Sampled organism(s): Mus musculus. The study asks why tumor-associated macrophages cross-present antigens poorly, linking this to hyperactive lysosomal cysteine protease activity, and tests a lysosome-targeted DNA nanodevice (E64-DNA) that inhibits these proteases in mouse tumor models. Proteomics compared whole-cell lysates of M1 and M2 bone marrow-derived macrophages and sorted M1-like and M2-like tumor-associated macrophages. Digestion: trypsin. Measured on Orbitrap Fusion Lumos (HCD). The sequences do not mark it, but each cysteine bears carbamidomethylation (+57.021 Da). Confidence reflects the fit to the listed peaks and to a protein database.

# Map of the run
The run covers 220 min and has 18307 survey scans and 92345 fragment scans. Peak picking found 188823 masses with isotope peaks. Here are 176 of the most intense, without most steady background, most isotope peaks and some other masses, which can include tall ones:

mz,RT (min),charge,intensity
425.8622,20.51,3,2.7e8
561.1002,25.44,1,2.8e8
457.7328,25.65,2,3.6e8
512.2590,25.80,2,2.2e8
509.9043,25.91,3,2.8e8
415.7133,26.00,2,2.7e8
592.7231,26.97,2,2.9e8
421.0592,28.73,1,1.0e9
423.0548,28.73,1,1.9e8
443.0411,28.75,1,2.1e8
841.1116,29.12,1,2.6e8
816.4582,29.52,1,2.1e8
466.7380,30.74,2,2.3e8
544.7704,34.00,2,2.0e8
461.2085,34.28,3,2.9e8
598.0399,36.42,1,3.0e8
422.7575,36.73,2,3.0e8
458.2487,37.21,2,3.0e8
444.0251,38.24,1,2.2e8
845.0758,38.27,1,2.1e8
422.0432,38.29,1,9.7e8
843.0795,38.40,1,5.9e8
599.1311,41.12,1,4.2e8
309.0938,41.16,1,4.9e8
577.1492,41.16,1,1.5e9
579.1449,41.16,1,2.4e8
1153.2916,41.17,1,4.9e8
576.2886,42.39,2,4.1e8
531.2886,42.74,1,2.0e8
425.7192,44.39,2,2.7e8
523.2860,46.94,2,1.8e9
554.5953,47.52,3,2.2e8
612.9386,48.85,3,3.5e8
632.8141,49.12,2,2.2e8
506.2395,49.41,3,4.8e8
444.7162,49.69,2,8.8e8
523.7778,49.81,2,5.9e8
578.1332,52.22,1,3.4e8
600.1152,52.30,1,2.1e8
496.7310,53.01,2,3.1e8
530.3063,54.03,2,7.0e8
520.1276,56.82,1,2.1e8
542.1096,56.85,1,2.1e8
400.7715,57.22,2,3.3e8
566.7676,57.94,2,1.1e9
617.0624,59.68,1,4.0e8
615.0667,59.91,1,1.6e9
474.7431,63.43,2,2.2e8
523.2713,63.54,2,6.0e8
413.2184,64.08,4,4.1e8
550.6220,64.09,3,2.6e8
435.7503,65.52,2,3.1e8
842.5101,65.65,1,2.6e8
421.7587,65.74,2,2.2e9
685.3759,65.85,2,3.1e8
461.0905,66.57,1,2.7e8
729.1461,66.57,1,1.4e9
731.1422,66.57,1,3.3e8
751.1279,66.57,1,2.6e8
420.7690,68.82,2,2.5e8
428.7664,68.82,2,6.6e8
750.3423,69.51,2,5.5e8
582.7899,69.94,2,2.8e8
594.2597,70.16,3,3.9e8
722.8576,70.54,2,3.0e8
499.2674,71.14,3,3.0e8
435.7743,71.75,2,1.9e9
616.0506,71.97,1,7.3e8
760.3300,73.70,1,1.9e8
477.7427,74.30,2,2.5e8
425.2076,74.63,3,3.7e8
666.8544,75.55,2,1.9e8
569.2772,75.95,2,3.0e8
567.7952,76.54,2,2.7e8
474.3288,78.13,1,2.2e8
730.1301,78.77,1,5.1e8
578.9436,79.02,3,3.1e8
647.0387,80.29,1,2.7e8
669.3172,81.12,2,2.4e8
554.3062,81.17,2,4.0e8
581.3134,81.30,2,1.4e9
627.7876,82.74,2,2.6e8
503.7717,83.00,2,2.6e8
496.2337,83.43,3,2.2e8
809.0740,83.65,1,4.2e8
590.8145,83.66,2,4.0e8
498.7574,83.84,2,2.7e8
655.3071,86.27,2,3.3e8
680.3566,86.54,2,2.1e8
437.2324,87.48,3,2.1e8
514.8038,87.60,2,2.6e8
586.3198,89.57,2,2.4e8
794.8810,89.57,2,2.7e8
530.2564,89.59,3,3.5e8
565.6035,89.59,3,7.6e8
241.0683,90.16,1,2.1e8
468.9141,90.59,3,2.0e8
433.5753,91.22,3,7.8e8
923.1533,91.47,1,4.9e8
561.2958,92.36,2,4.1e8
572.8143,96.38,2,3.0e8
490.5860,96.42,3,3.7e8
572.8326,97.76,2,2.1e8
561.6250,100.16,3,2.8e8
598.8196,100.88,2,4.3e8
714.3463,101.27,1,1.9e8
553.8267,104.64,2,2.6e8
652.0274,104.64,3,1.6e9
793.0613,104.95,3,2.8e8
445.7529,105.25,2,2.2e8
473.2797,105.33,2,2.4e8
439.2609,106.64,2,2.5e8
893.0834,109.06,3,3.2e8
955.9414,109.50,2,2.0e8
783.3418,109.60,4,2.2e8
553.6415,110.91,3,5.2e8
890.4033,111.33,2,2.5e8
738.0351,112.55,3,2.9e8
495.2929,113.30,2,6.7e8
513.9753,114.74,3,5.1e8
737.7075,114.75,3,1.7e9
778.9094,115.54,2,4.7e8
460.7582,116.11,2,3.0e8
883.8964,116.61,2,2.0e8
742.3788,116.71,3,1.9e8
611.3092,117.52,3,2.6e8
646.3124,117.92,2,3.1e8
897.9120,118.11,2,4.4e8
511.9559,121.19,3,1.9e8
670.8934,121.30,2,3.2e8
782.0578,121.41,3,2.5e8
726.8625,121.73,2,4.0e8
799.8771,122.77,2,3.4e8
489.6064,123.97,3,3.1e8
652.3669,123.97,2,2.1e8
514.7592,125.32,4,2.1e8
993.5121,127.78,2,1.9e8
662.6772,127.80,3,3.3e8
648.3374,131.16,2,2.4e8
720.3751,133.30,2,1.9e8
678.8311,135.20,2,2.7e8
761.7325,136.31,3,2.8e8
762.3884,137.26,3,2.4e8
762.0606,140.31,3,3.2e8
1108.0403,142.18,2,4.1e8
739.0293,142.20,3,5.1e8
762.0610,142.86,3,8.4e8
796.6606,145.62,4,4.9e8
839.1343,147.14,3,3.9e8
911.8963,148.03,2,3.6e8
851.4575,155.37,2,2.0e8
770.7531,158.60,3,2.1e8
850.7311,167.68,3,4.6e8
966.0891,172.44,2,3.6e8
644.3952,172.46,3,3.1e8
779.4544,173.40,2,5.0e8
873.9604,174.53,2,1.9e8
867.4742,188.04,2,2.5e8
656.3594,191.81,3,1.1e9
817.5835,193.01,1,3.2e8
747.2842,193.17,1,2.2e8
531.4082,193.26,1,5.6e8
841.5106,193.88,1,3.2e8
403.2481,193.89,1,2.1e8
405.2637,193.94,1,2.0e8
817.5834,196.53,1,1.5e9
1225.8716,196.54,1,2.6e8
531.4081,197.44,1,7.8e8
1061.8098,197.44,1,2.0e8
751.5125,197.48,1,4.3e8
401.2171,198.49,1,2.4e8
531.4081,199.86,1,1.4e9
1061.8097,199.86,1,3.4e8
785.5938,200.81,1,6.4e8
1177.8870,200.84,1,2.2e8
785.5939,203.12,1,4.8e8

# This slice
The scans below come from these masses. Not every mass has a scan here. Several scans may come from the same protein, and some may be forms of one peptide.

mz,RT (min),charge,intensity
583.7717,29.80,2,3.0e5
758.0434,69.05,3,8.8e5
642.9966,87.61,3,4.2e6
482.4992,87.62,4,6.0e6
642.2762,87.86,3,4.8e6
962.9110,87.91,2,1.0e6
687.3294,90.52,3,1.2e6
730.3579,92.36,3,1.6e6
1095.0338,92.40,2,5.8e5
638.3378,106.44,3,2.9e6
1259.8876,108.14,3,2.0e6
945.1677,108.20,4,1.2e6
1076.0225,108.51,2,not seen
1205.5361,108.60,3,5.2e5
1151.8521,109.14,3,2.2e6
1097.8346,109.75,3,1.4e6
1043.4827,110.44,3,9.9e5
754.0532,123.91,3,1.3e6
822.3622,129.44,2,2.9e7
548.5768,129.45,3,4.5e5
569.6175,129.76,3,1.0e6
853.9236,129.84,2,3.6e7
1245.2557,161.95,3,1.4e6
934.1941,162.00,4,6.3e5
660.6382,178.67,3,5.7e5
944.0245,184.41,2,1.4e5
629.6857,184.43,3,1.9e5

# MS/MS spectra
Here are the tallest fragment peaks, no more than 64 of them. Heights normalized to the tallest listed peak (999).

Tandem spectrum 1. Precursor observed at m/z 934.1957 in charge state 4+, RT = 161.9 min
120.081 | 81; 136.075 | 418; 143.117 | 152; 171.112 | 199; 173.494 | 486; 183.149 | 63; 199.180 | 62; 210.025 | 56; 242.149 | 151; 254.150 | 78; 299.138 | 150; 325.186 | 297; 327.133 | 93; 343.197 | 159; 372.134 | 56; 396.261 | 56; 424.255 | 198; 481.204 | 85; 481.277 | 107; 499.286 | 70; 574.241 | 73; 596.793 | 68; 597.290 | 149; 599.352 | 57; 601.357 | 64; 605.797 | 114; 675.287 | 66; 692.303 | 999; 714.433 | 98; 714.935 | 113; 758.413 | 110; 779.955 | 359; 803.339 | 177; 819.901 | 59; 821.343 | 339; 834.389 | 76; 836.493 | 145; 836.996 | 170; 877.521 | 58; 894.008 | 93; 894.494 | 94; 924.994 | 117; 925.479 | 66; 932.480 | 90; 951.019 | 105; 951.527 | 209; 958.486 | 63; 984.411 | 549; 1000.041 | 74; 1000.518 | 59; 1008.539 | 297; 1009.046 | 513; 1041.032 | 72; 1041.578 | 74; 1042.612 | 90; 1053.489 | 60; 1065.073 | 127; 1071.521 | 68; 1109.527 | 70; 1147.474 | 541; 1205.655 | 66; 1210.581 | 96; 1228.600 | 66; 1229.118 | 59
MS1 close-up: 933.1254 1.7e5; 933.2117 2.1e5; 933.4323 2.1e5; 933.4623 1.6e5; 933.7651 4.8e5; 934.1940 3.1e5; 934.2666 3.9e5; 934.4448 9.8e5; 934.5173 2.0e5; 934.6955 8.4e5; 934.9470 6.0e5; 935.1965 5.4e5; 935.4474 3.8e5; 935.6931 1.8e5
ID: AVATVGPISVAMDASHPSLQFYSSGIYYEPNCSSK
How sure: strong
Interpreted peaks: y4 (481.204) | y6 (692.303) | y7 (821.343) | y8 (984.411) | y9 (1147.474) | y9^2 (574.241) | b2 (171.112) | b3 (242.149) | b4 (343.197) | b6 (499.286) | y6-17 (675.287) | y7-18 (803.339) | b4-18 (325.186) | b5-18 (424.255) | b6-18 (481.277) | b10-18 (877.521) | b20-17^2 (958.486) | b25-18^2 (1228.600) | a2 (143.117) | int(VGP) (254.150) | int(YY-28) (299.138) | int(YY) (327.133) | int(PNC) (372.134) | imm F (120.081) | imm Y (136.075)

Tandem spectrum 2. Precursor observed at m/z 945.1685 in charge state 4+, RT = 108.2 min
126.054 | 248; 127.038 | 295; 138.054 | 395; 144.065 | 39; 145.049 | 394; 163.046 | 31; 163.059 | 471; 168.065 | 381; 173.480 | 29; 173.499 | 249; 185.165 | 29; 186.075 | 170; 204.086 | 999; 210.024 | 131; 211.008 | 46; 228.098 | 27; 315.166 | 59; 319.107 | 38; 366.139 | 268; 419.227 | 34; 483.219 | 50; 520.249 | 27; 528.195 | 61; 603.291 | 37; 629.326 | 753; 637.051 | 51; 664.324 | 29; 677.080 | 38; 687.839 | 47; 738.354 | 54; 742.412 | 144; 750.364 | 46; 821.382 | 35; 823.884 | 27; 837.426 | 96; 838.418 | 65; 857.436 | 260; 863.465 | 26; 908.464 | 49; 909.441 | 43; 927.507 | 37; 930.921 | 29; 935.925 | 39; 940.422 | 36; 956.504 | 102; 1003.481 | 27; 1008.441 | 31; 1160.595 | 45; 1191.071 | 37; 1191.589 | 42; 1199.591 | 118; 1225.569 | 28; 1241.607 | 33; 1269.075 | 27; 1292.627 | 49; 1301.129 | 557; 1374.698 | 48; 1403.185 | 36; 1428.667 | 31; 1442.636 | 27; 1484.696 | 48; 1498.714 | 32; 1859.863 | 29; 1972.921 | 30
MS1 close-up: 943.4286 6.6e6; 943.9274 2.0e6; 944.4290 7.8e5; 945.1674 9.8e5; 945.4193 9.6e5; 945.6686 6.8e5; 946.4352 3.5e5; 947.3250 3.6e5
ID: YRAEFAVAN[+1378.4757]DTGFVDIPQQEK picked at isotope +1
How sure: strong
Interpreted peaks: y5 (629.326) | y5^2 (315.166) | y6 (742.412) | y7 (857.436) | y8 (956.504) | y10 (1160.595) | b4 (520.249) | b6 (738.354) | b7 (837.426) | b8 (908.464) | ox HexNAc fragment (138.054) | ox HexNAc fragment (144.065) | ox HexNAc-2H2O (168.065) | ox HexNAc-H2O (186.075) | ox HexNAc (204.086) | ox HexHexNAc (366.139) | ox Hex2HexNAc (528.195) | Y0^2 (1199.591) | Y1^2 (1301.129) | int(PQQE) (483.219)

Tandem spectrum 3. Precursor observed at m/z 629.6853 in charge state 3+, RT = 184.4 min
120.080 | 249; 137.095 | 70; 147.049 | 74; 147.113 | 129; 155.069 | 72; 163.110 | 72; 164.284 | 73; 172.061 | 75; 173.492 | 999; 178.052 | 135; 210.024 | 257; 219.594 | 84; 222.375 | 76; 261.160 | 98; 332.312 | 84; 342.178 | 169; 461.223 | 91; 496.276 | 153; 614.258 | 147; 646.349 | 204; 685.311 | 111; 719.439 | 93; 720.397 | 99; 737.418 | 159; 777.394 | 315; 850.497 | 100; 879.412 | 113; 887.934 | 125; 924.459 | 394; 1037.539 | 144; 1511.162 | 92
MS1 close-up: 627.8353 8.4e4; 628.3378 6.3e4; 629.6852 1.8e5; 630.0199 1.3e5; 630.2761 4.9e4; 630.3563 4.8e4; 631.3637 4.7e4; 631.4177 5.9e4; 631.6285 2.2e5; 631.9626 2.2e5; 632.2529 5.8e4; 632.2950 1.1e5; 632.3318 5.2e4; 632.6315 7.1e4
ID: IDGPLLQILFMNNAISK
How sure: strong
Interpreted peaks: y1 (147.113) | y6 (646.349) | y7 (777.394) | y8 (924.459) | y9 (1037.539) | b5 (496.276) | b7 (737.418) | b8 (850.497) | b7-17 (720.397) | imm F (120.080)

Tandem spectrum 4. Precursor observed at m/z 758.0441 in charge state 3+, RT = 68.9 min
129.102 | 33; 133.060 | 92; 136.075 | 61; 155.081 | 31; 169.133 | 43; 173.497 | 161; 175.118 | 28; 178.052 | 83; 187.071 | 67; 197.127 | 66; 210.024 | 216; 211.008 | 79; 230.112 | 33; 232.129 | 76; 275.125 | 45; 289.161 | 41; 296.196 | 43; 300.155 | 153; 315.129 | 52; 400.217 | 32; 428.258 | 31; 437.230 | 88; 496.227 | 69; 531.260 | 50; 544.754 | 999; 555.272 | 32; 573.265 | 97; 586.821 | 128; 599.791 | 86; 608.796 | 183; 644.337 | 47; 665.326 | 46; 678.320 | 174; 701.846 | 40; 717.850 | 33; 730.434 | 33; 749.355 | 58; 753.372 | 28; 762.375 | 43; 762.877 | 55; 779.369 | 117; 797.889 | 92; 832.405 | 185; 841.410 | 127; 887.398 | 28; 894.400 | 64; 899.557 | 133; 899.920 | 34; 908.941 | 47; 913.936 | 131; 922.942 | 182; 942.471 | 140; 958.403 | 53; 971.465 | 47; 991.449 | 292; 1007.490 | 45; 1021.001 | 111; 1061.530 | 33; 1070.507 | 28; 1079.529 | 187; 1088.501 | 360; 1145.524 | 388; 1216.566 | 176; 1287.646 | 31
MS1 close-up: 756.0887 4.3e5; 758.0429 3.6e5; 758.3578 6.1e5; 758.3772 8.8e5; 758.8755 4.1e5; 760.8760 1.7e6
ID: IAKDRDNHCGLATAASYPVVN
How sure: strong
Interpreted peaks: y1 (133.060) | y2 (232.129) | b4 (428.258) | b14^2 (762.375) | b15^2 (797.889) | b16^2 (841.410) | b17^2 (922.942) | b18^2 (971.465) | b19^2 (1021.001) | b3-17 (296.196) | b13-18^2 (717.850) | b14-18^2 (753.372) | b16-18^2 (832.405) | b17-18^2 (913.936) | b20-18^2 (1061.530) | imm Y (136.075) | b14^2 13C (762.877)

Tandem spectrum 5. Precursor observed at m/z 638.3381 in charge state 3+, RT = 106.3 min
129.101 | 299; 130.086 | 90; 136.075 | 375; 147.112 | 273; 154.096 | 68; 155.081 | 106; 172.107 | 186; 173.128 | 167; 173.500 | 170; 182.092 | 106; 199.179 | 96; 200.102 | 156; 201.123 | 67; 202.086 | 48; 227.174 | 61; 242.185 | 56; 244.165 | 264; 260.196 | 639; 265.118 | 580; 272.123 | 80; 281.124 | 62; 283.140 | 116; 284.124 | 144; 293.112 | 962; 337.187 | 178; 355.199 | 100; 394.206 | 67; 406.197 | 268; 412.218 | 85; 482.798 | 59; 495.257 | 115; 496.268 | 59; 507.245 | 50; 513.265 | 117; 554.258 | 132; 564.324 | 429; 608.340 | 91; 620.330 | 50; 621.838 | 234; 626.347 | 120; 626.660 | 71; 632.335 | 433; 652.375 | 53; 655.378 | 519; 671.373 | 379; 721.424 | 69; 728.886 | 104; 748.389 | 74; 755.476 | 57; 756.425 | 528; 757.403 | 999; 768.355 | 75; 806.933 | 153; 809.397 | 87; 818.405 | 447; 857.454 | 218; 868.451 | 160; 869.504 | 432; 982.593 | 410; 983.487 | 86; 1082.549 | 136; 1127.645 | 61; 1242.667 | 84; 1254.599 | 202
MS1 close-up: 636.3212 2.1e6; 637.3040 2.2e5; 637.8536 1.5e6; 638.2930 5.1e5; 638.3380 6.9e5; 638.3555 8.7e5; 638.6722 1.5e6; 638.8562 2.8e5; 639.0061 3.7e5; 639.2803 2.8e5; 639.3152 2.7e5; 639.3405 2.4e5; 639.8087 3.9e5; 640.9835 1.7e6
ID: QATVGDVN[+0.9840]TDRPGLLDLK
How sure: very strong
Interpreted peaks: y1 (147.112) | y2 (260.196) | y7 (755.476) | y10 (1127.645) | y10^2 (564.324) | y11 (1242.667) | y11^2 (621.838) | y12^2 (671.373) | y13^2 (728.886) | y14^2 (757.403) | y15^2 (806.933) | y16^2 (857.454) | b2 (200.102) | y1-18 (129.101) | y1-17 (130.086) | y2-18 (242.185) | y14-18^2 (748.389) | b2-18 (182.092) | b3-18 (283.140) | b3-17 (284.124) | b6-18 (554.258) | b8-18 (768.355) | b16-18^2 (818.405) | a2 (172.107) | p-18^3 (632.335) | int(PG) (155.081) | int(TV-28) (173.128) | int(LL-28) (199.179) | int(TV) (201.123) | int(LL) (227.174) | int(VGD) (272.123)

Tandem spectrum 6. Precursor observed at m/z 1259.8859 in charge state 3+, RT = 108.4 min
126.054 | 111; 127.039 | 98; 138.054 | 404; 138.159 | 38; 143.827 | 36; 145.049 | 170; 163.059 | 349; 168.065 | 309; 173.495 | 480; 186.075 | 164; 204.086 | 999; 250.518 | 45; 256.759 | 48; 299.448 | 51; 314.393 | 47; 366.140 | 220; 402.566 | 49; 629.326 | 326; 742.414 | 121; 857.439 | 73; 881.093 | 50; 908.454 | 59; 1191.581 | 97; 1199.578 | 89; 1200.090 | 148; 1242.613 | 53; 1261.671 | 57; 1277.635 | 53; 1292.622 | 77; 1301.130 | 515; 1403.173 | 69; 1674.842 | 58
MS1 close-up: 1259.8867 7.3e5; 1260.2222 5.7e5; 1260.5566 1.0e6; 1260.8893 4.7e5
ID: YRAEFAVAN[+1378.4757]DTGFVDIPQQEK picked at isotope +1
How sure: strong
Interpreted peaks: y5 (629.326) | y6 (742.414) | y7 (857.439) | b8 (908.454) | ox HexNAc fragment (138.054) | ox HexNAc-2H2O (168.065) | ox HexNAc-H2O (186.075) | ox HexNAc (204.086) | ox HexHexNAc (366.140) | Y0^2 (1199.578) | Y1^2 (1301.130)

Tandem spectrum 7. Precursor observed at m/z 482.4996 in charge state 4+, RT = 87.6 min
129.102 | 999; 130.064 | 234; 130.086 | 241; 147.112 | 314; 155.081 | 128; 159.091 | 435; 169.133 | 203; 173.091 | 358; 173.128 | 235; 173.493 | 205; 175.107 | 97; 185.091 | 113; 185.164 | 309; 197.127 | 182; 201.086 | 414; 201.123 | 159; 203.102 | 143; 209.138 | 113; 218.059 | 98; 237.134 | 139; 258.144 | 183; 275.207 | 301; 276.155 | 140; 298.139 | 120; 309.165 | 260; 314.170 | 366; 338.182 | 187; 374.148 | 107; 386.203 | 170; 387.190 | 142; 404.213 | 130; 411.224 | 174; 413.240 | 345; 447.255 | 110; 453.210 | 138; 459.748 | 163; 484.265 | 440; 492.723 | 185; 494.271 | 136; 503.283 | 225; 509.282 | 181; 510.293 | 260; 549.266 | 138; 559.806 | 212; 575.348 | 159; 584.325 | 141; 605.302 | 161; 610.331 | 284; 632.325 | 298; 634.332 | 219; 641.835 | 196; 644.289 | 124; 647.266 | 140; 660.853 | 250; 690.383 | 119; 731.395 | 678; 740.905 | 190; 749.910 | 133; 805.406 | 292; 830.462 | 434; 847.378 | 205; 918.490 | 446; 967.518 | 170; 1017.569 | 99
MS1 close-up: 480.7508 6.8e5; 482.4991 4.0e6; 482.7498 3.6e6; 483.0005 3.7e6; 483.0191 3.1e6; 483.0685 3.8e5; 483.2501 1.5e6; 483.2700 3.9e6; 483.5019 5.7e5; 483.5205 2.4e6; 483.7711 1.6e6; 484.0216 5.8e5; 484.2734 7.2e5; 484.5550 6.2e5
ID: IKGCWDSIHVVEVQEK
How sure: very strong
Interpreted peaks: y1 (147.112) | y2 (276.155) | y3 (404.213) | y4 (503.283) | y5 (632.325) | y6 (731.395) | y7 (830.462) | y8 (967.518) | y8^2 (484.265) | y10^2 (584.325) | y11^2 (641.835) | y15^3 (605.302) | b7 (847.378) | b9^2 (549.266) | y1-18 (129.102) | y1-17 (130.086) | y2-18 (258.144) | y3-18 (386.203) | y3-17 (387.190) | int(SIH) (338.182) | int(DSIH) (453.210) | imm W (159.091)
Another precursor seems to contribute: AEIVPVTTTVLDDKGDKK (4+, m/z 483.02): b2 (201.086) | y2 (275.207) | b3 (314.170) | b4 (413.240) | y4 (447.255) | b5 (510.293) | y5 (575.348) | y6 (690.383) | y7 (805.406) | y8 (918.490)

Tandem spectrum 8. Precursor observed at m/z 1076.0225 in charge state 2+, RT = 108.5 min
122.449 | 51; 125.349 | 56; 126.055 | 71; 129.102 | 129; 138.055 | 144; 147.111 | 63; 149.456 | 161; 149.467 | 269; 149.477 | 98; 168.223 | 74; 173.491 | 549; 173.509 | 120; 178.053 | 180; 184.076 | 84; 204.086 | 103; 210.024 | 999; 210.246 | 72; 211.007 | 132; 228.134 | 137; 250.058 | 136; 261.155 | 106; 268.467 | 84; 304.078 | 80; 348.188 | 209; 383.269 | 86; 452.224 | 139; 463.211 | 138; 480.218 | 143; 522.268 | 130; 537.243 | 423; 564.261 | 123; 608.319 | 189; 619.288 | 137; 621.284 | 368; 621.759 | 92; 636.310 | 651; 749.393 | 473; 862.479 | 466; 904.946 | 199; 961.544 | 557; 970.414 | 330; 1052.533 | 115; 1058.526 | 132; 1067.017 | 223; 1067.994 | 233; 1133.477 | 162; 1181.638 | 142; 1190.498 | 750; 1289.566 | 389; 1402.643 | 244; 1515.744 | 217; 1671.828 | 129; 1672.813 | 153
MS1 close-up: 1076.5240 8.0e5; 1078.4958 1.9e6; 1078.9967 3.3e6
ID: NLDHGVLLVGYGYEGTDSNK
How sure: very strong
Interpreted peaks: y1 (147.111) | y2 (261.155) | y3 (348.188) | y4 (463.211) | y5 (564.261) | y6 (621.284) | y9 (970.414) | y10 (1133.477) | y11 (1190.498) | y12 (1289.566) | y13 (1402.643) | y14 (1515.744) | y16 (1671.828) | y17^2 (904.946) | b2 (228.134) | b4 (480.218) | b5 (537.243) | b6 (636.310) | b7 (749.393) | b8 (862.479) | b9 (961.544) | b11 (1181.638) | y1-18 (129.102) | b6-17 (619.288) | a4 (452.224) | a6 (608.319) | p-18^2 (1067.017) | int(GVLL) (383.269)

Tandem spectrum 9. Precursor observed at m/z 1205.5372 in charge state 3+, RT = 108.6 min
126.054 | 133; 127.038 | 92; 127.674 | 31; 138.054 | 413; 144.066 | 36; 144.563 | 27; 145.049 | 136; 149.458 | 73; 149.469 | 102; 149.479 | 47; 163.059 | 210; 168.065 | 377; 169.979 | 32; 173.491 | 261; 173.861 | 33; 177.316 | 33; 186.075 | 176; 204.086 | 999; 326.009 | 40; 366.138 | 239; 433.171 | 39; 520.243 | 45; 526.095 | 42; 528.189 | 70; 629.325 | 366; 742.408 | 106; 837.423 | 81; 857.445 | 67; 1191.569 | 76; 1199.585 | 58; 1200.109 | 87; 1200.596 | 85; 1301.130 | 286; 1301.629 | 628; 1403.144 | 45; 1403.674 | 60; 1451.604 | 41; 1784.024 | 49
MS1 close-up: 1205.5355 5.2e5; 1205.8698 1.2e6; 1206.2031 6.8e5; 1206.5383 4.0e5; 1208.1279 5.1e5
ID: YRAEFAVAN[+1216.4229]DTGFVDIPQQEK
How sure: strong
Interpreted peaks: y5 (629.325) | y6 (742.408) | b7 (837.423) | ox HexNAc fragment (138.054) | ox HexNAc fragment (144.066) | ox HexNAc-2H2O (168.065) | ox HexNAc-H2O (186.075) | ox HexNAc (204.086) | ox HexHexNAc (366.138) | ox Hex2HexNAc (528.189) | Y0^2 (1199.585) | Y1^2 (1301.130) | Y1^2 13C (1301.629)

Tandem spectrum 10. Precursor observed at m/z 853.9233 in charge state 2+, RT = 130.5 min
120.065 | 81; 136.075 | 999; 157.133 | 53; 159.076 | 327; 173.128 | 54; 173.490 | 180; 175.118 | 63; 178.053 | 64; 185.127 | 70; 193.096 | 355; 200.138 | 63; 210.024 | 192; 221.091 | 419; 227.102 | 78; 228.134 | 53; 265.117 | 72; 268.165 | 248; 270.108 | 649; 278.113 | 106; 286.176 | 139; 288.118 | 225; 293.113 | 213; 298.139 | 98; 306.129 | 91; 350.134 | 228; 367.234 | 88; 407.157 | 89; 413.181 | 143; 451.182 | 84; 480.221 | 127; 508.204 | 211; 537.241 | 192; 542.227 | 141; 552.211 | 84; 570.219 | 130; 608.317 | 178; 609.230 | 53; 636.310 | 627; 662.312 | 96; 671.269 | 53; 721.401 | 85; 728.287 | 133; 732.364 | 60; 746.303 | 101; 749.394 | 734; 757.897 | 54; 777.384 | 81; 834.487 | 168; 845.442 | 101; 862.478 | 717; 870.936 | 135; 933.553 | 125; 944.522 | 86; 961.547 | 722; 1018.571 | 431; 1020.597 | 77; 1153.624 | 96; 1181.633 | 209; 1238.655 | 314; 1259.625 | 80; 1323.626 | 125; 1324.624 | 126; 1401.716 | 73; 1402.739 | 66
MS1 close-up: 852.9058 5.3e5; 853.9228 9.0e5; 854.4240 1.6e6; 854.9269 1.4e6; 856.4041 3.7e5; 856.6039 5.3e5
Against scan 8, this peptide measures about 444.20 Da lighter. The peaks in common include that scan's b2, b4, b5, b6, b7, b8, b9 and b11. Shifted by that mass: that scan's y5 to 120.065 (y1 here), y11 to 746.303 (y7 here).
ID: NLDHGVLLVGYGYEGT
How sure: very strong
Interpreted peaks: y1 (120.065) | y3 (306.129) | y7 (746.303) | b2 (228.134) | b4 (480.221) | b5 (537.241) | b6 (636.310) | b7 (749.394) | b8 (862.478) | b9 (961.547) | b10 (1018.571) | b11 (1181.633) | b12 (1238.655) | b13 (1401.716) | y2-18 (159.076) | y3-18 (288.118) | y4-18 (451.182) | y5-18 (508.204) | y6-18 (671.269) | y7-18 (728.287) | b7-17 (732.364) | b9-17 (944.522) | a2 (200.138) | a6 (608.317) | a7 (721.401) | a8 (834.487) | a9 (933.553) | int(GY-28) (193.096) | int(GY) (221.091) | int(YE-28) (265.117) | int(GYG) (278.113) | int(YE) (293.113) | int(GYE) (350.134) | int(GYEG) (407.157) | imm Y (136.075)

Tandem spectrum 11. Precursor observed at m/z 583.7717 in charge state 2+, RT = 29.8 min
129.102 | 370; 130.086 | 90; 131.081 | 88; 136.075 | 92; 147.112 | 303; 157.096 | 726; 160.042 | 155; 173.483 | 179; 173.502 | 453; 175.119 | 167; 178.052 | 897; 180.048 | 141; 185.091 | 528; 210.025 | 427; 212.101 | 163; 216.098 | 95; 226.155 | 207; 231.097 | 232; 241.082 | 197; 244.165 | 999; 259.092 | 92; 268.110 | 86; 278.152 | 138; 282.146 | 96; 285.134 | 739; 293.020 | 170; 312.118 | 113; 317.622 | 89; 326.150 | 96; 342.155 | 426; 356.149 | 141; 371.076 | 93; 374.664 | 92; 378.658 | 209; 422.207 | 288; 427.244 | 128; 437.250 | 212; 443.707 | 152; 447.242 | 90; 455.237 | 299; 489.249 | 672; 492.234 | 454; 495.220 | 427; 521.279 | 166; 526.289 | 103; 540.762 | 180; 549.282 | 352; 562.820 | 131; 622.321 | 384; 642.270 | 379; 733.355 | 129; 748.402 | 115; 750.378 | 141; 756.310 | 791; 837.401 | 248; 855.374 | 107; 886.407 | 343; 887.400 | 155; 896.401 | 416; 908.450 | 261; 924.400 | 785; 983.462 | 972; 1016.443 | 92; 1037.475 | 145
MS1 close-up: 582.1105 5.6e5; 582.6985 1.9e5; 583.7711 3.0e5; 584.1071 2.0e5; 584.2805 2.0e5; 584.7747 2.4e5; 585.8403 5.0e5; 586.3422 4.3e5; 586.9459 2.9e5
ID: EEASQTVGSMK
How sure: very strong
Interpreted peaks: y1 (147.112) | y2 (278.152) | y4 (422.207) | y5 (521.279) | y6 (622.321) | y7 (750.378) | y8 (837.401) | y9 (908.450) | y10 (1037.475) | b2 (259.092) | y1-18 (129.102) | y1-17 (130.086) | y7-17 (733.355) | b2-18 (241.082) | b3-18 (312.118) | a2 (231.097)
Another precursor seems to contribute: SPPPNADPNMK (2+, m/z 584.28): b2 (185.091) | b3 (282.146) | y4 (489.249) | y8 (886.407) | y9 (983.462)

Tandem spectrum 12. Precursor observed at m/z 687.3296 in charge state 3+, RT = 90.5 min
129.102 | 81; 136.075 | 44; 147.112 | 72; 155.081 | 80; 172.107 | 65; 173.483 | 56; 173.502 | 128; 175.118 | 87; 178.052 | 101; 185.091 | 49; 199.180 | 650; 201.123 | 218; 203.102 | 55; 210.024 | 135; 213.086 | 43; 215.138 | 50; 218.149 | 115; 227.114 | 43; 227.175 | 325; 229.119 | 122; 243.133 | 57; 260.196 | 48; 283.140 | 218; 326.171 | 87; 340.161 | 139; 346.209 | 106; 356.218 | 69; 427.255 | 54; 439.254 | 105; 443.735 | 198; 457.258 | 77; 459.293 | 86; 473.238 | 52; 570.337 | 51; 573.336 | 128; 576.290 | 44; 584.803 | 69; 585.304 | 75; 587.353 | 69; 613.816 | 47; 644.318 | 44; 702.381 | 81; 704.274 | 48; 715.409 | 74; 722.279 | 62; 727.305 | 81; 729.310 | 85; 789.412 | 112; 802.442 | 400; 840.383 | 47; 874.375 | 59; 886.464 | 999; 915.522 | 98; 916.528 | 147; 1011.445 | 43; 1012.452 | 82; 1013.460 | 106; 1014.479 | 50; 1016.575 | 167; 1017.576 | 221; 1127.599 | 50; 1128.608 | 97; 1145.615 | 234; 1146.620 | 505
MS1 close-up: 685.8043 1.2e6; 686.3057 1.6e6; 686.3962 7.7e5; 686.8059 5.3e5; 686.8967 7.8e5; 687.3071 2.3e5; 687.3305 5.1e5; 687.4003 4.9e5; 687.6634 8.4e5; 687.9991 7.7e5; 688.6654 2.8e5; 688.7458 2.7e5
ID: TTCSSGGALGPGQPSEGLLDR
How sure: strong
Interpreted peaks: y1 (175.118) | y5 (573.336) | y6 (702.381) | y7 (789.412) | y8 (886.464) | y8^2 (443.735) | y11^2 (584.803) | b2 (203.102) | b8 (722.279) | y11-17^2 (576.290) | b2-18 (185.091) | b8-18 (704.274) | b10-18 (874.375) | int(PGQ) (283.140) | int(GPGQ) (340.161) | y11^2 13C (585.304)
Another precursor seems to contribute: IIETLSQQLQAK (2+, m/z 686.40): y1 (147.112) | y2 (218.149) | b2 (227.175) | y3 (346.209) | b3 (356.218) | y4 (459.293) | y5 (587.353) | y6 (715.409) | y7 (802.442) | y8 (915.522) | y9 (1016.575) | y10 (1145.615)

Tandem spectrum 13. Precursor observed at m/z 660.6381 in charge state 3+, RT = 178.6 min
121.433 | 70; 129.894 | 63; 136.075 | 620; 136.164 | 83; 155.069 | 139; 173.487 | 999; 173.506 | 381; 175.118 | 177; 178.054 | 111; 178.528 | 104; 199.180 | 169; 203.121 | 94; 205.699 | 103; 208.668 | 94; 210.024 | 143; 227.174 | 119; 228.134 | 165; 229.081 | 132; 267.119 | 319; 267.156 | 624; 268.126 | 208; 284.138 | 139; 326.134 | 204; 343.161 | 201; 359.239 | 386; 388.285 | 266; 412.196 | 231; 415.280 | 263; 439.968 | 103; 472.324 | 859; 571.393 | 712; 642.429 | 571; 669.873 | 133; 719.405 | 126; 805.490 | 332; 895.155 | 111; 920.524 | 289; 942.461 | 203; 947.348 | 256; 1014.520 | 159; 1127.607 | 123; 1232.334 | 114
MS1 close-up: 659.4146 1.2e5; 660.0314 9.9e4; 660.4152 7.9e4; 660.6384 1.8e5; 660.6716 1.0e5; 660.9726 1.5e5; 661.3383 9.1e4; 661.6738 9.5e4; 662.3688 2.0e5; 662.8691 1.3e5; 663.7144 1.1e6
ID: [+42.0106]-ADPWQECMDYAVILAR
How sure: very strong
Interpreted peaks: y1 (175.118) | y3 (359.239) | y4 (472.324) | y5 (571.393) | y6 (642.429) | y7 (805.490) | y8 (920.524) | b2 (229.081) | b3 (326.134) | int(IL-28) (199.180) | int(IL) (227.174) | int(PW) (284.138) | int(PWQ) (412.196) | imm Y (136.075)

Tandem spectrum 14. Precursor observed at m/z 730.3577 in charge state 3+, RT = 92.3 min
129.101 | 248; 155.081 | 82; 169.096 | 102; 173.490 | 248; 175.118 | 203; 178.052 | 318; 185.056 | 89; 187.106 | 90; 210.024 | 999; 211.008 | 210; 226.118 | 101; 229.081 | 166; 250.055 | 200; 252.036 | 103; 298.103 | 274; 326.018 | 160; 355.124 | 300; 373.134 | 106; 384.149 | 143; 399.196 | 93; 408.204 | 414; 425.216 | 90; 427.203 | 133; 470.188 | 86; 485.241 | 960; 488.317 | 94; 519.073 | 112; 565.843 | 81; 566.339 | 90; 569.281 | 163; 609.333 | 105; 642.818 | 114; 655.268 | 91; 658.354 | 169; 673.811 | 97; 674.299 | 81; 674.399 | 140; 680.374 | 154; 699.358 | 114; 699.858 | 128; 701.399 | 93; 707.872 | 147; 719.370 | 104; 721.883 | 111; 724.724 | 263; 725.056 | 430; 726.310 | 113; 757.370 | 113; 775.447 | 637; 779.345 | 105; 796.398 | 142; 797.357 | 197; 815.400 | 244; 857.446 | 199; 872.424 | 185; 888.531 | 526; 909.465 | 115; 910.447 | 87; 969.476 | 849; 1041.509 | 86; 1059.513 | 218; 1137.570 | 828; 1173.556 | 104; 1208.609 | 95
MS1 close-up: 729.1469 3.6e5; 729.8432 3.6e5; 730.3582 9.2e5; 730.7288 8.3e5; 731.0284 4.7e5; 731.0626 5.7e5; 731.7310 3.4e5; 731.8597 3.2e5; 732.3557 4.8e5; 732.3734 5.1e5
ID: [+42.0106]-ADSGPAGGAALAAPAPGPGSGSTGPR
How sure: very strong
Interpreted peaks: y1 (175.118) | y9 (815.400) | y9^2 (408.204) | y10 (872.424) | y11 (969.476) | y11^2 (485.241) | y13 (1137.570) | y13^2 (569.281) | y14 (1208.609) | y19^2 (796.398) | b2 (229.081) | b4 (373.134) | b5 (470.188) | b8 (655.268) | b9 (726.310) | b10 (797.357) | y9-18^2 (399.196) | b3-18 (298.103) | b4-18 (355.124) | b10-18 (779.345) | int(GP) (155.081) | int(PA) (169.096) | int(GPA) (226.118) | int(PAGGAA) (425.216)

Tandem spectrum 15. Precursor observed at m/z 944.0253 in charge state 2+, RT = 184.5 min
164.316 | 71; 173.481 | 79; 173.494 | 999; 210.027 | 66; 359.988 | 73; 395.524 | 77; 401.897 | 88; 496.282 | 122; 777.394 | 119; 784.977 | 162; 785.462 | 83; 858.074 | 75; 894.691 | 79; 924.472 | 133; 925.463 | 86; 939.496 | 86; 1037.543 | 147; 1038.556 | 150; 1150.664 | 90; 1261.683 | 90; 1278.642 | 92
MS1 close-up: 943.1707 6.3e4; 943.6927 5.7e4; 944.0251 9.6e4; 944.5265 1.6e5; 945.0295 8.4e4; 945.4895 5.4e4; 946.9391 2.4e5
Same neutral mass as scan 3, at another charge and at about the same time. Shared peaks include that scan's b5, y7, y8 and y9.
ID: IDGPLLQILFMNNAISK
How sure: strong
Interpreted peaks: y7 (777.394) | y8 (924.472) | y9 (1037.543) | b5 (496.282) | y11-17 (1261.683)

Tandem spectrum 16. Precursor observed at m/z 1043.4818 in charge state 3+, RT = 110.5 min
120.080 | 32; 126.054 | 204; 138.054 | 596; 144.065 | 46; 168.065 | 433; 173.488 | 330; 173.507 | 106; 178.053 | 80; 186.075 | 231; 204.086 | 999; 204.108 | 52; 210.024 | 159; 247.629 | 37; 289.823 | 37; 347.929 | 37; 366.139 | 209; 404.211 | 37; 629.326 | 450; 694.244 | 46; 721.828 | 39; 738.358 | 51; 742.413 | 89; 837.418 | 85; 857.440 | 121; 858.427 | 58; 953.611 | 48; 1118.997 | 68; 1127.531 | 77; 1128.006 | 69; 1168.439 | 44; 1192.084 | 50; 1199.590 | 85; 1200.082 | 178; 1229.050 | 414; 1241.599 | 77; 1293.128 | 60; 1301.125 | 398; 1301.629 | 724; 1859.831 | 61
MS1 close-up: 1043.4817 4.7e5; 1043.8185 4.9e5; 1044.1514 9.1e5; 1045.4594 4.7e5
ID: YRAEFAVAN[+730.2644]DTGFVDIPQQEK
How sure: strong
Interpreted peaks: y3 (404.211) | y5 (629.326) | y6 (742.413) | y7 (857.440) | b6 (738.358) | b7 (837.418) | b13^2 (721.828) | ox HexNAc fragment (138.054) | ox HexNAc fragment (144.065) | ox HexNAc-2H2O (168.065) | ox HexNAc-H2O (186.075) | ox HexNAc (204.086) | ox HexHexNAc (366.139) | Y0^2 (1199.590) | Y1^2 (1301.125) | imm F (120.080) | Y0^2 13C (1200.082) | Y1^2 13C (1301.629)

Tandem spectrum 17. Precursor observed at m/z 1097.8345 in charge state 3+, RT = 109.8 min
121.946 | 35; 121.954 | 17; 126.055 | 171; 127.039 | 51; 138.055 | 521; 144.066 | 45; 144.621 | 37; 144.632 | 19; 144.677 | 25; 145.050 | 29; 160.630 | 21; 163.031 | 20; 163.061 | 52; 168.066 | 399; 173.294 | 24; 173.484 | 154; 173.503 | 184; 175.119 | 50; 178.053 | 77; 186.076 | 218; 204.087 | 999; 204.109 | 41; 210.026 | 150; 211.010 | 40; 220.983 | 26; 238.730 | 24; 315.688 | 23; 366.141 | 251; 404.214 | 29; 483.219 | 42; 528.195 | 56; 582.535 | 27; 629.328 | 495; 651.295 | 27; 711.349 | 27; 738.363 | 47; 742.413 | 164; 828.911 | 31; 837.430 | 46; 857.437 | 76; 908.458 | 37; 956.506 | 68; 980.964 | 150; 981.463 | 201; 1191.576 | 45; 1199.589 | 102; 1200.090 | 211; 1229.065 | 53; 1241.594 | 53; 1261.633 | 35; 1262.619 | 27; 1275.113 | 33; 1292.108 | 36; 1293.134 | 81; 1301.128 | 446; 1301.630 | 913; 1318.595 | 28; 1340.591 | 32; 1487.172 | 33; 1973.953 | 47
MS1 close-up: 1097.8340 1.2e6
ID: YRAEFAVAN[+892.3172]DTGFVDIPQQEK picked at isotope +1
How sure: strong
Interpreted peaks: y3 (404.214) | y5 (629.328) | y6 (742.413) | y7 (857.437) | y8 (956.506) | y11 (1261.633) | b6 (738.363) | b7 (837.430) | b8 (908.458) | ox HexNAc fragment (138.055) | ox HexNAc fragment (144.066) | ox HexNAc-2H2O (168.066) | ox HexNAc-H2O (186.076) | ox HexNAc (204.087) | ox HexHexNAc (366.141) | ox Hex2HexNAc (528.195) | Y0^2 (1199.589) | Y1^2 (1301.128) | int(PQQE) (483.219) | Y0^2 13C (1200.090) | Y1^2 13C (1301.630)

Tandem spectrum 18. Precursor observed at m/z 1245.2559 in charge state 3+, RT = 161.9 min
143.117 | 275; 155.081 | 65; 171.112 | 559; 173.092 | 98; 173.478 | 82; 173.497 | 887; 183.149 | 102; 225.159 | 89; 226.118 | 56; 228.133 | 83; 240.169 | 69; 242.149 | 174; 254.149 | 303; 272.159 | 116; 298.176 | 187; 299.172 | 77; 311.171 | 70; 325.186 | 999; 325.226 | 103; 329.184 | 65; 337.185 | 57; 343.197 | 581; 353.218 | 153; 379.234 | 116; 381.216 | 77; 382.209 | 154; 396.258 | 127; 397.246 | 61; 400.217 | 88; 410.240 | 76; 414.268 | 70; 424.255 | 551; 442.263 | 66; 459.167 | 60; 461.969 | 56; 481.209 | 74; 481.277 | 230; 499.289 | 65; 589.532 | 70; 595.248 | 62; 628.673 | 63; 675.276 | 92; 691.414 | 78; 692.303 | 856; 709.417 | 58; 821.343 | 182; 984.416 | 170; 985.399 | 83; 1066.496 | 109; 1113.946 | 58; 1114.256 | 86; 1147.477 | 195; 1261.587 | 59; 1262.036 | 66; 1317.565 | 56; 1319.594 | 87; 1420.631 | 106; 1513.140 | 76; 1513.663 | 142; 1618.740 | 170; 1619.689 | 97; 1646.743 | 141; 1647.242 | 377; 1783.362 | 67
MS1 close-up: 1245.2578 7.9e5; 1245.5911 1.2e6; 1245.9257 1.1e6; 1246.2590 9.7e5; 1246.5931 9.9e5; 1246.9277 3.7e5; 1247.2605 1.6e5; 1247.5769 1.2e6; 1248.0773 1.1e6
The same neutral mass as scan 1, in a different charge state and at about the same time. Recurring here: scan 1's b3, b4, b6, y4, y6, y7, y8 and y9.
ID: AVATVGPISVAMDASHPSLQFYSSGIYYEPNCSSK
How sure: strong
Interpreted peaks: y4 (481.209) | y5 (595.248) | y6 (692.303) | y7 (821.343) | y8 (984.416) | y9 (1147.477) | y11 (1317.565) | y22^2 (1261.587) | y30^2 (1646.743) | b2 (171.112) | b3 (242.149) | b4 (343.197) | b5 (442.263) | b6 (499.289) | b8 (709.417) | y6-17 (675.276) | b4-18 (325.186) | b5-18 (424.255) | b6-18 (481.277) | b8-18 (691.414) | b31-17^2 (1618.740) | a2 (143.117) | a5 (414.268) | int(GP) (155.081) | int(AT) (173.092) | int(VGP) (254.149) | int(VAT) (272.159) | int(PIS) (298.176) | int(PISV) (397.246) | int(PNCS) (459.167) | y30^2 13C (1647.242)

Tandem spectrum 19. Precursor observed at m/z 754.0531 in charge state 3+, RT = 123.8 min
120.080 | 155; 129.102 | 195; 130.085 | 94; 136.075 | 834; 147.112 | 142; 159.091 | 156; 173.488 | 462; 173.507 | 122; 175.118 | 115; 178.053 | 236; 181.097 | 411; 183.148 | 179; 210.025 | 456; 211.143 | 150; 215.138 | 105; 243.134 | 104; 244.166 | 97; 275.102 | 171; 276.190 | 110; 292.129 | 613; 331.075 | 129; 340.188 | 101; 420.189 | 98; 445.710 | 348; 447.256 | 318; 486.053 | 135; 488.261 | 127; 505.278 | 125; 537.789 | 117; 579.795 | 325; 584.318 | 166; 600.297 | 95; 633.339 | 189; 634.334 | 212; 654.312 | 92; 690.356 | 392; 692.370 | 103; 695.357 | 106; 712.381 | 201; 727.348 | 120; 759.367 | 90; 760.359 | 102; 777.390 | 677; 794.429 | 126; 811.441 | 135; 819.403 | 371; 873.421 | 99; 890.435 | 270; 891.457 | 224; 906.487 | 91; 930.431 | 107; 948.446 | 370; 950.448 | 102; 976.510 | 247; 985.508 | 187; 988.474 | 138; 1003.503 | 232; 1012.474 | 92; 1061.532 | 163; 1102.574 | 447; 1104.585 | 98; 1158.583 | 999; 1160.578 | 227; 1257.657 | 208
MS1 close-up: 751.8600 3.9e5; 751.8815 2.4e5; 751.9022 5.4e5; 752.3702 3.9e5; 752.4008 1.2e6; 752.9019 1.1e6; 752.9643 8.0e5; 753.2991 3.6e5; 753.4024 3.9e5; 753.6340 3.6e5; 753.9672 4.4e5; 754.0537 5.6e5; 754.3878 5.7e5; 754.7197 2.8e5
ID: YQQVFSHIVPLEGQEMQVK
How sure: very strong
Interpreted peaks: y1 (147.112) | y4 (505.278) | y5 (634.334) | y7 (819.403) | y8 (948.446) | y9 (1061.532) | y10 (1158.583) | y10^2 (579.795) | y11 (1257.657) | b2 (292.129) | b3 (420.189) | b7^2 (445.710) | b8 (1003.503) | b9 (1102.574) | y1-18 (129.102) | y1-17 (130.085) | y4-17 (488.261) | y8-18 (930.431) | y17-17^2 (976.510) | b2-17 (275.102) | b12-18^2 (712.381) | int(PL-28) (183.148) | int(PL) (211.143) | int(LE-28) (215.138) | int(LE) (243.134) | int(PLE) (340.188) | int(PLEGQE) (654.312) | imm F (120.080) | imm Y (136.075)

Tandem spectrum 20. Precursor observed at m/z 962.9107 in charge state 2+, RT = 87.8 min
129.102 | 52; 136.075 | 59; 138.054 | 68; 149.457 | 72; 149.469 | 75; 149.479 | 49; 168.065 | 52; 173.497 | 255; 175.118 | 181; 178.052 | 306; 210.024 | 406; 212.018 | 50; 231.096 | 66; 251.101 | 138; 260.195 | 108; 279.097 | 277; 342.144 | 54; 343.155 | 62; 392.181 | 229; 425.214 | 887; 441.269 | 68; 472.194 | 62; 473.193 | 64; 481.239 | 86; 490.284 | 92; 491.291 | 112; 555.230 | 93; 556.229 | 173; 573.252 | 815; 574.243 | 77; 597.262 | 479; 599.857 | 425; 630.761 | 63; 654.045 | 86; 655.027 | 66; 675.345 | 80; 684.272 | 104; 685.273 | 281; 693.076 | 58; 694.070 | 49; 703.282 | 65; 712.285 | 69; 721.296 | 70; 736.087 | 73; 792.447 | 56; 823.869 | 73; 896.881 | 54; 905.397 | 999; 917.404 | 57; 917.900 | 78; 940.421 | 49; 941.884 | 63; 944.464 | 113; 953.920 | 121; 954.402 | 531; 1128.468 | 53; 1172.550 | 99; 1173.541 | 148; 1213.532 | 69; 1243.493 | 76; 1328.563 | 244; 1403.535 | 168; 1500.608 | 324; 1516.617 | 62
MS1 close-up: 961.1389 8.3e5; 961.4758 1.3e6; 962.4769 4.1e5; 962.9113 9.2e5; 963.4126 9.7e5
ID: DYLLCDYNRDGDSYR
How sure: very strong
Interpreted peaks: y1 (175.118) | y3 (425.214) | y5 (597.262) | y6 (712.285) | y9^2 (573.252) | y10^2 (630.761) | y13^2 (823.869) | y14^2 (905.397) | b2 (279.097) | b3 (392.181) | b9 (1213.532) | b10 (1328.563) | b12 (1500.608) | y9-17 (1128.468) | y10-17 (1243.493) | y11-17 (1403.535) | y12-17 (1516.617) | y14-17^2 (896.881) | a2 (251.101) | p-17^2 (954.402) | imm Y (136.075)

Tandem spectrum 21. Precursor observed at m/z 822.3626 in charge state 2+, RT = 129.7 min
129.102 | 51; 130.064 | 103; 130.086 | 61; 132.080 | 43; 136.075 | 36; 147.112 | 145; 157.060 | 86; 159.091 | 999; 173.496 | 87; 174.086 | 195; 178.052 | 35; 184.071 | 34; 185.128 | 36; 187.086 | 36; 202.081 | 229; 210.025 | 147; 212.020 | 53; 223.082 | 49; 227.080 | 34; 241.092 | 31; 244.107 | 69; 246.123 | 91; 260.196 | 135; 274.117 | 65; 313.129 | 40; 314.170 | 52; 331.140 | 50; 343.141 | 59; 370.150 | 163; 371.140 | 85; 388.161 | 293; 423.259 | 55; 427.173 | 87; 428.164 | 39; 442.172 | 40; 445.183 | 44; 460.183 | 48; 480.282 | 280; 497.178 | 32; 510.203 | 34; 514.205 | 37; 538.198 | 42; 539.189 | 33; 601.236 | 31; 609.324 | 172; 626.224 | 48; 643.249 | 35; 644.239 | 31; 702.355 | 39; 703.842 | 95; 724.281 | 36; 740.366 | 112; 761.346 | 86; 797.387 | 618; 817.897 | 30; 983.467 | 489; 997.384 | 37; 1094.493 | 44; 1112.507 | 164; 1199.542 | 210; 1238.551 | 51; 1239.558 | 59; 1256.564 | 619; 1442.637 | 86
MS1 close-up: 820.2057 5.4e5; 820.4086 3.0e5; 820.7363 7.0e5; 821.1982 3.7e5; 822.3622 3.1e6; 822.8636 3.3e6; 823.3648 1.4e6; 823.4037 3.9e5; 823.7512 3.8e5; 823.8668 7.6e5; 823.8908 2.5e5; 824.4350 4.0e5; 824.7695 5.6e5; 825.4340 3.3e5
ID: NSWGSEWGMEGYIK
How sure: very strong
Interpreted peaks: y1 (147.112) | y2 (260.196) | y3 (423.259) | y4 (480.282) | y5 (609.324) | y6 (740.366) | y7 (797.387) | y8 (983.467) | y9 (1112.507) | y10 (1199.542) | y11 (1256.564) | y12 (1442.637) | b2 (202.081) | b3 (388.161) | b4 (445.183) | y1-18 (129.102) | y1-17 (130.086) | y9-18 (1094.493) | y11-18 (1238.551) | b2-18 (184.071) | b3-18 (370.150) | b3-17 (371.140) | b4-18 (427.173) | b5-18 (514.205) | b6-18 (643.249) | b6-17 (644.239) | a2 (174.086) | int(WG) (244.107) | int(SW-28) (246.123) | int(SW) (274.117) | int(SWG-18) (313.129) | int(SWG) (331.140) | int(WGSE) (460.183) | imm Y (136.075) | imm W (159.091) | y11-18 13C (1239.558)

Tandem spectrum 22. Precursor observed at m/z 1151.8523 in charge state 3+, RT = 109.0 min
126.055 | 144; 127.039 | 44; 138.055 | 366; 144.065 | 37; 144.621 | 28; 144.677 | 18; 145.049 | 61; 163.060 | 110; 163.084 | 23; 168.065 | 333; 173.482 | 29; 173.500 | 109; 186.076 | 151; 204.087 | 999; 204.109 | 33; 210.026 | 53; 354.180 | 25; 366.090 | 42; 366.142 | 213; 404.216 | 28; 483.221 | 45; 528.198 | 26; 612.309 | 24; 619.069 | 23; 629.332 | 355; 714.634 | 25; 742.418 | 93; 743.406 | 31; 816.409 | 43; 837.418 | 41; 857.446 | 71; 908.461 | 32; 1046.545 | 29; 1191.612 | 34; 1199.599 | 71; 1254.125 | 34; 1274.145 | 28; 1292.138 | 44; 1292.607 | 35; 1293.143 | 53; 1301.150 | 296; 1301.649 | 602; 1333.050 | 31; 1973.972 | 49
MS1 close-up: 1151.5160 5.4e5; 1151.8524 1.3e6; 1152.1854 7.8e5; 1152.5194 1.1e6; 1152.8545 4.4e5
ID: YRAEFAVAN[+1054.3700]DTGFVDIPQQEK picked at isotope +1
How sure: strong
Interpreted peaks: y3 (404.216) | y5 (629.332) | y6 (742.418) | y7 (857.446) | b7 (837.418) | b8 (908.461) | y5-17 (612.309) | ox HexNAc fragment (138.055) | ox HexNAc fragment (144.065) | ox HexNAc-2H2O (168.065) | ox HexNAc-H2O (186.076) | ox HexNAc (204.087) | ox HexHexNAc (366.142) | ox Hex2HexNAc (528.198) | Y0^2 (1199.599) | Y1^2 (1301.150) | int(PQQ) (354.180) | int(PQQE) (483.221) | Y1^2 13C (1301.649)

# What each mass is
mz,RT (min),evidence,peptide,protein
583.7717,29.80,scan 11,EEASQTVGSMK,Pml
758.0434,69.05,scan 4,IAKDRDNHCGLATAASYPVVN,Ctsl
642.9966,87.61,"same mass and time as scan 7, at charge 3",IKGCWDSIHVVEVQEK,Capzb
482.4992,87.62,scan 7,IKGCWDSIHVVEVQEK,Capzb
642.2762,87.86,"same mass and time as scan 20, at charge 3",DYLLCDYNRDGDSYR,Capzb
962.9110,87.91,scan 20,DYLLCDYNRDGDSYR,Capzb
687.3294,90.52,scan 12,TTCSSGGALGPGQPSEGLLDR,Cmtm7
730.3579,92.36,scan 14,[+42.0106]-ADSGPAGGAALAAPAPGPGSGSTGPR,Ppp1r14b
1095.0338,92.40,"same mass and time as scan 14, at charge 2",[+42.0106]-ADSGPAGGAALAAPAPGPGSGSTGPR,Ppp1r14b
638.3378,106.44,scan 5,QATVGDVN[+0.9840]TDRPGLLDLK,Dbi
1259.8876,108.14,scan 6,YRAEFAVAN[+1378.4757]DTGFVDIPQQEK picked at isotope +1,Ctsl
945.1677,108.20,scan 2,YRAEFAVAN[+1378.4757]DTGFVDIPQQEK picked at isotope +1,Ctsl
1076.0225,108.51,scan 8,NLDHGVLLVGYGYEGTDSNK,Ctsl
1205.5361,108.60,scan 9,YRAEFAVAN[+1216.4229]DTGFVDIPQQEK,Ctsl
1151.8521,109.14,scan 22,YRAEFAVAN[+1054.3700]DTGFVDIPQQEK picked at isotope +1,Ctsl
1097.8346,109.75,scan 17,YRAEFAVAN[+892.3172]DTGFVDIPQQEK picked at isotope +1,Ctsl
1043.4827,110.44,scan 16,YRAEFAVAN[+730.2644]DTGFVDIPQQEK,Ctsl
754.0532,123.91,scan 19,YQQVFSHIVPLEGQEMQVK,Zcchc8
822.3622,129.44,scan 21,NSWGSEWGMEGYIK,Ctsl
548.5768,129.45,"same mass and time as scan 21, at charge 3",NSWGSEWGMEGYIK,Ctsl
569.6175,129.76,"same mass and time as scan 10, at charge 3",NLDHGVLLVGYGYEGT,Ctsl
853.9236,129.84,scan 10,NLDHGVLLVGYGYEGT,Ctsl
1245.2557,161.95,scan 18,AVATVGPISVAMDASHPSLQFYSSGIYYEPNCSSK,Ctsl
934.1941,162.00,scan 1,AVATVGPISVAMDASHPSLQFYSSGIYYEPNCSSK,Ctsl
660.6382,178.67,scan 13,[+42.0106]-ADPWQECMDYAVILAR,Impa1
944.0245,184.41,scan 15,IDGPLLQILFMNNAISK,Zcchc8
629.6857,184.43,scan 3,IDGPLLQILFMNNAISK,Zcchc8

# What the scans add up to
- Scans 1, 2, 4, 6, 8, 9, 10, 16, 17, 18, 21 and 22: 6 peptides of Procathepsin L (Ctsl, P06797). These scans cover residues 213-233, 238-292 and 300-334 of its 334 residues.
- Scans 3, 15 and 19: 2 peptides of Zinc finger CCHC domain-containing protein 8 (Zcchc8, Q9CYA6). These scans cover residues 93-109 and 206-224 of its 709 residues.
- Scans 7 and 20: 2 peptides of F-actin-capping protein subunit beta (Capzb, P47757). These scans cover residues 58-72 and 144-159 of its 277 residues.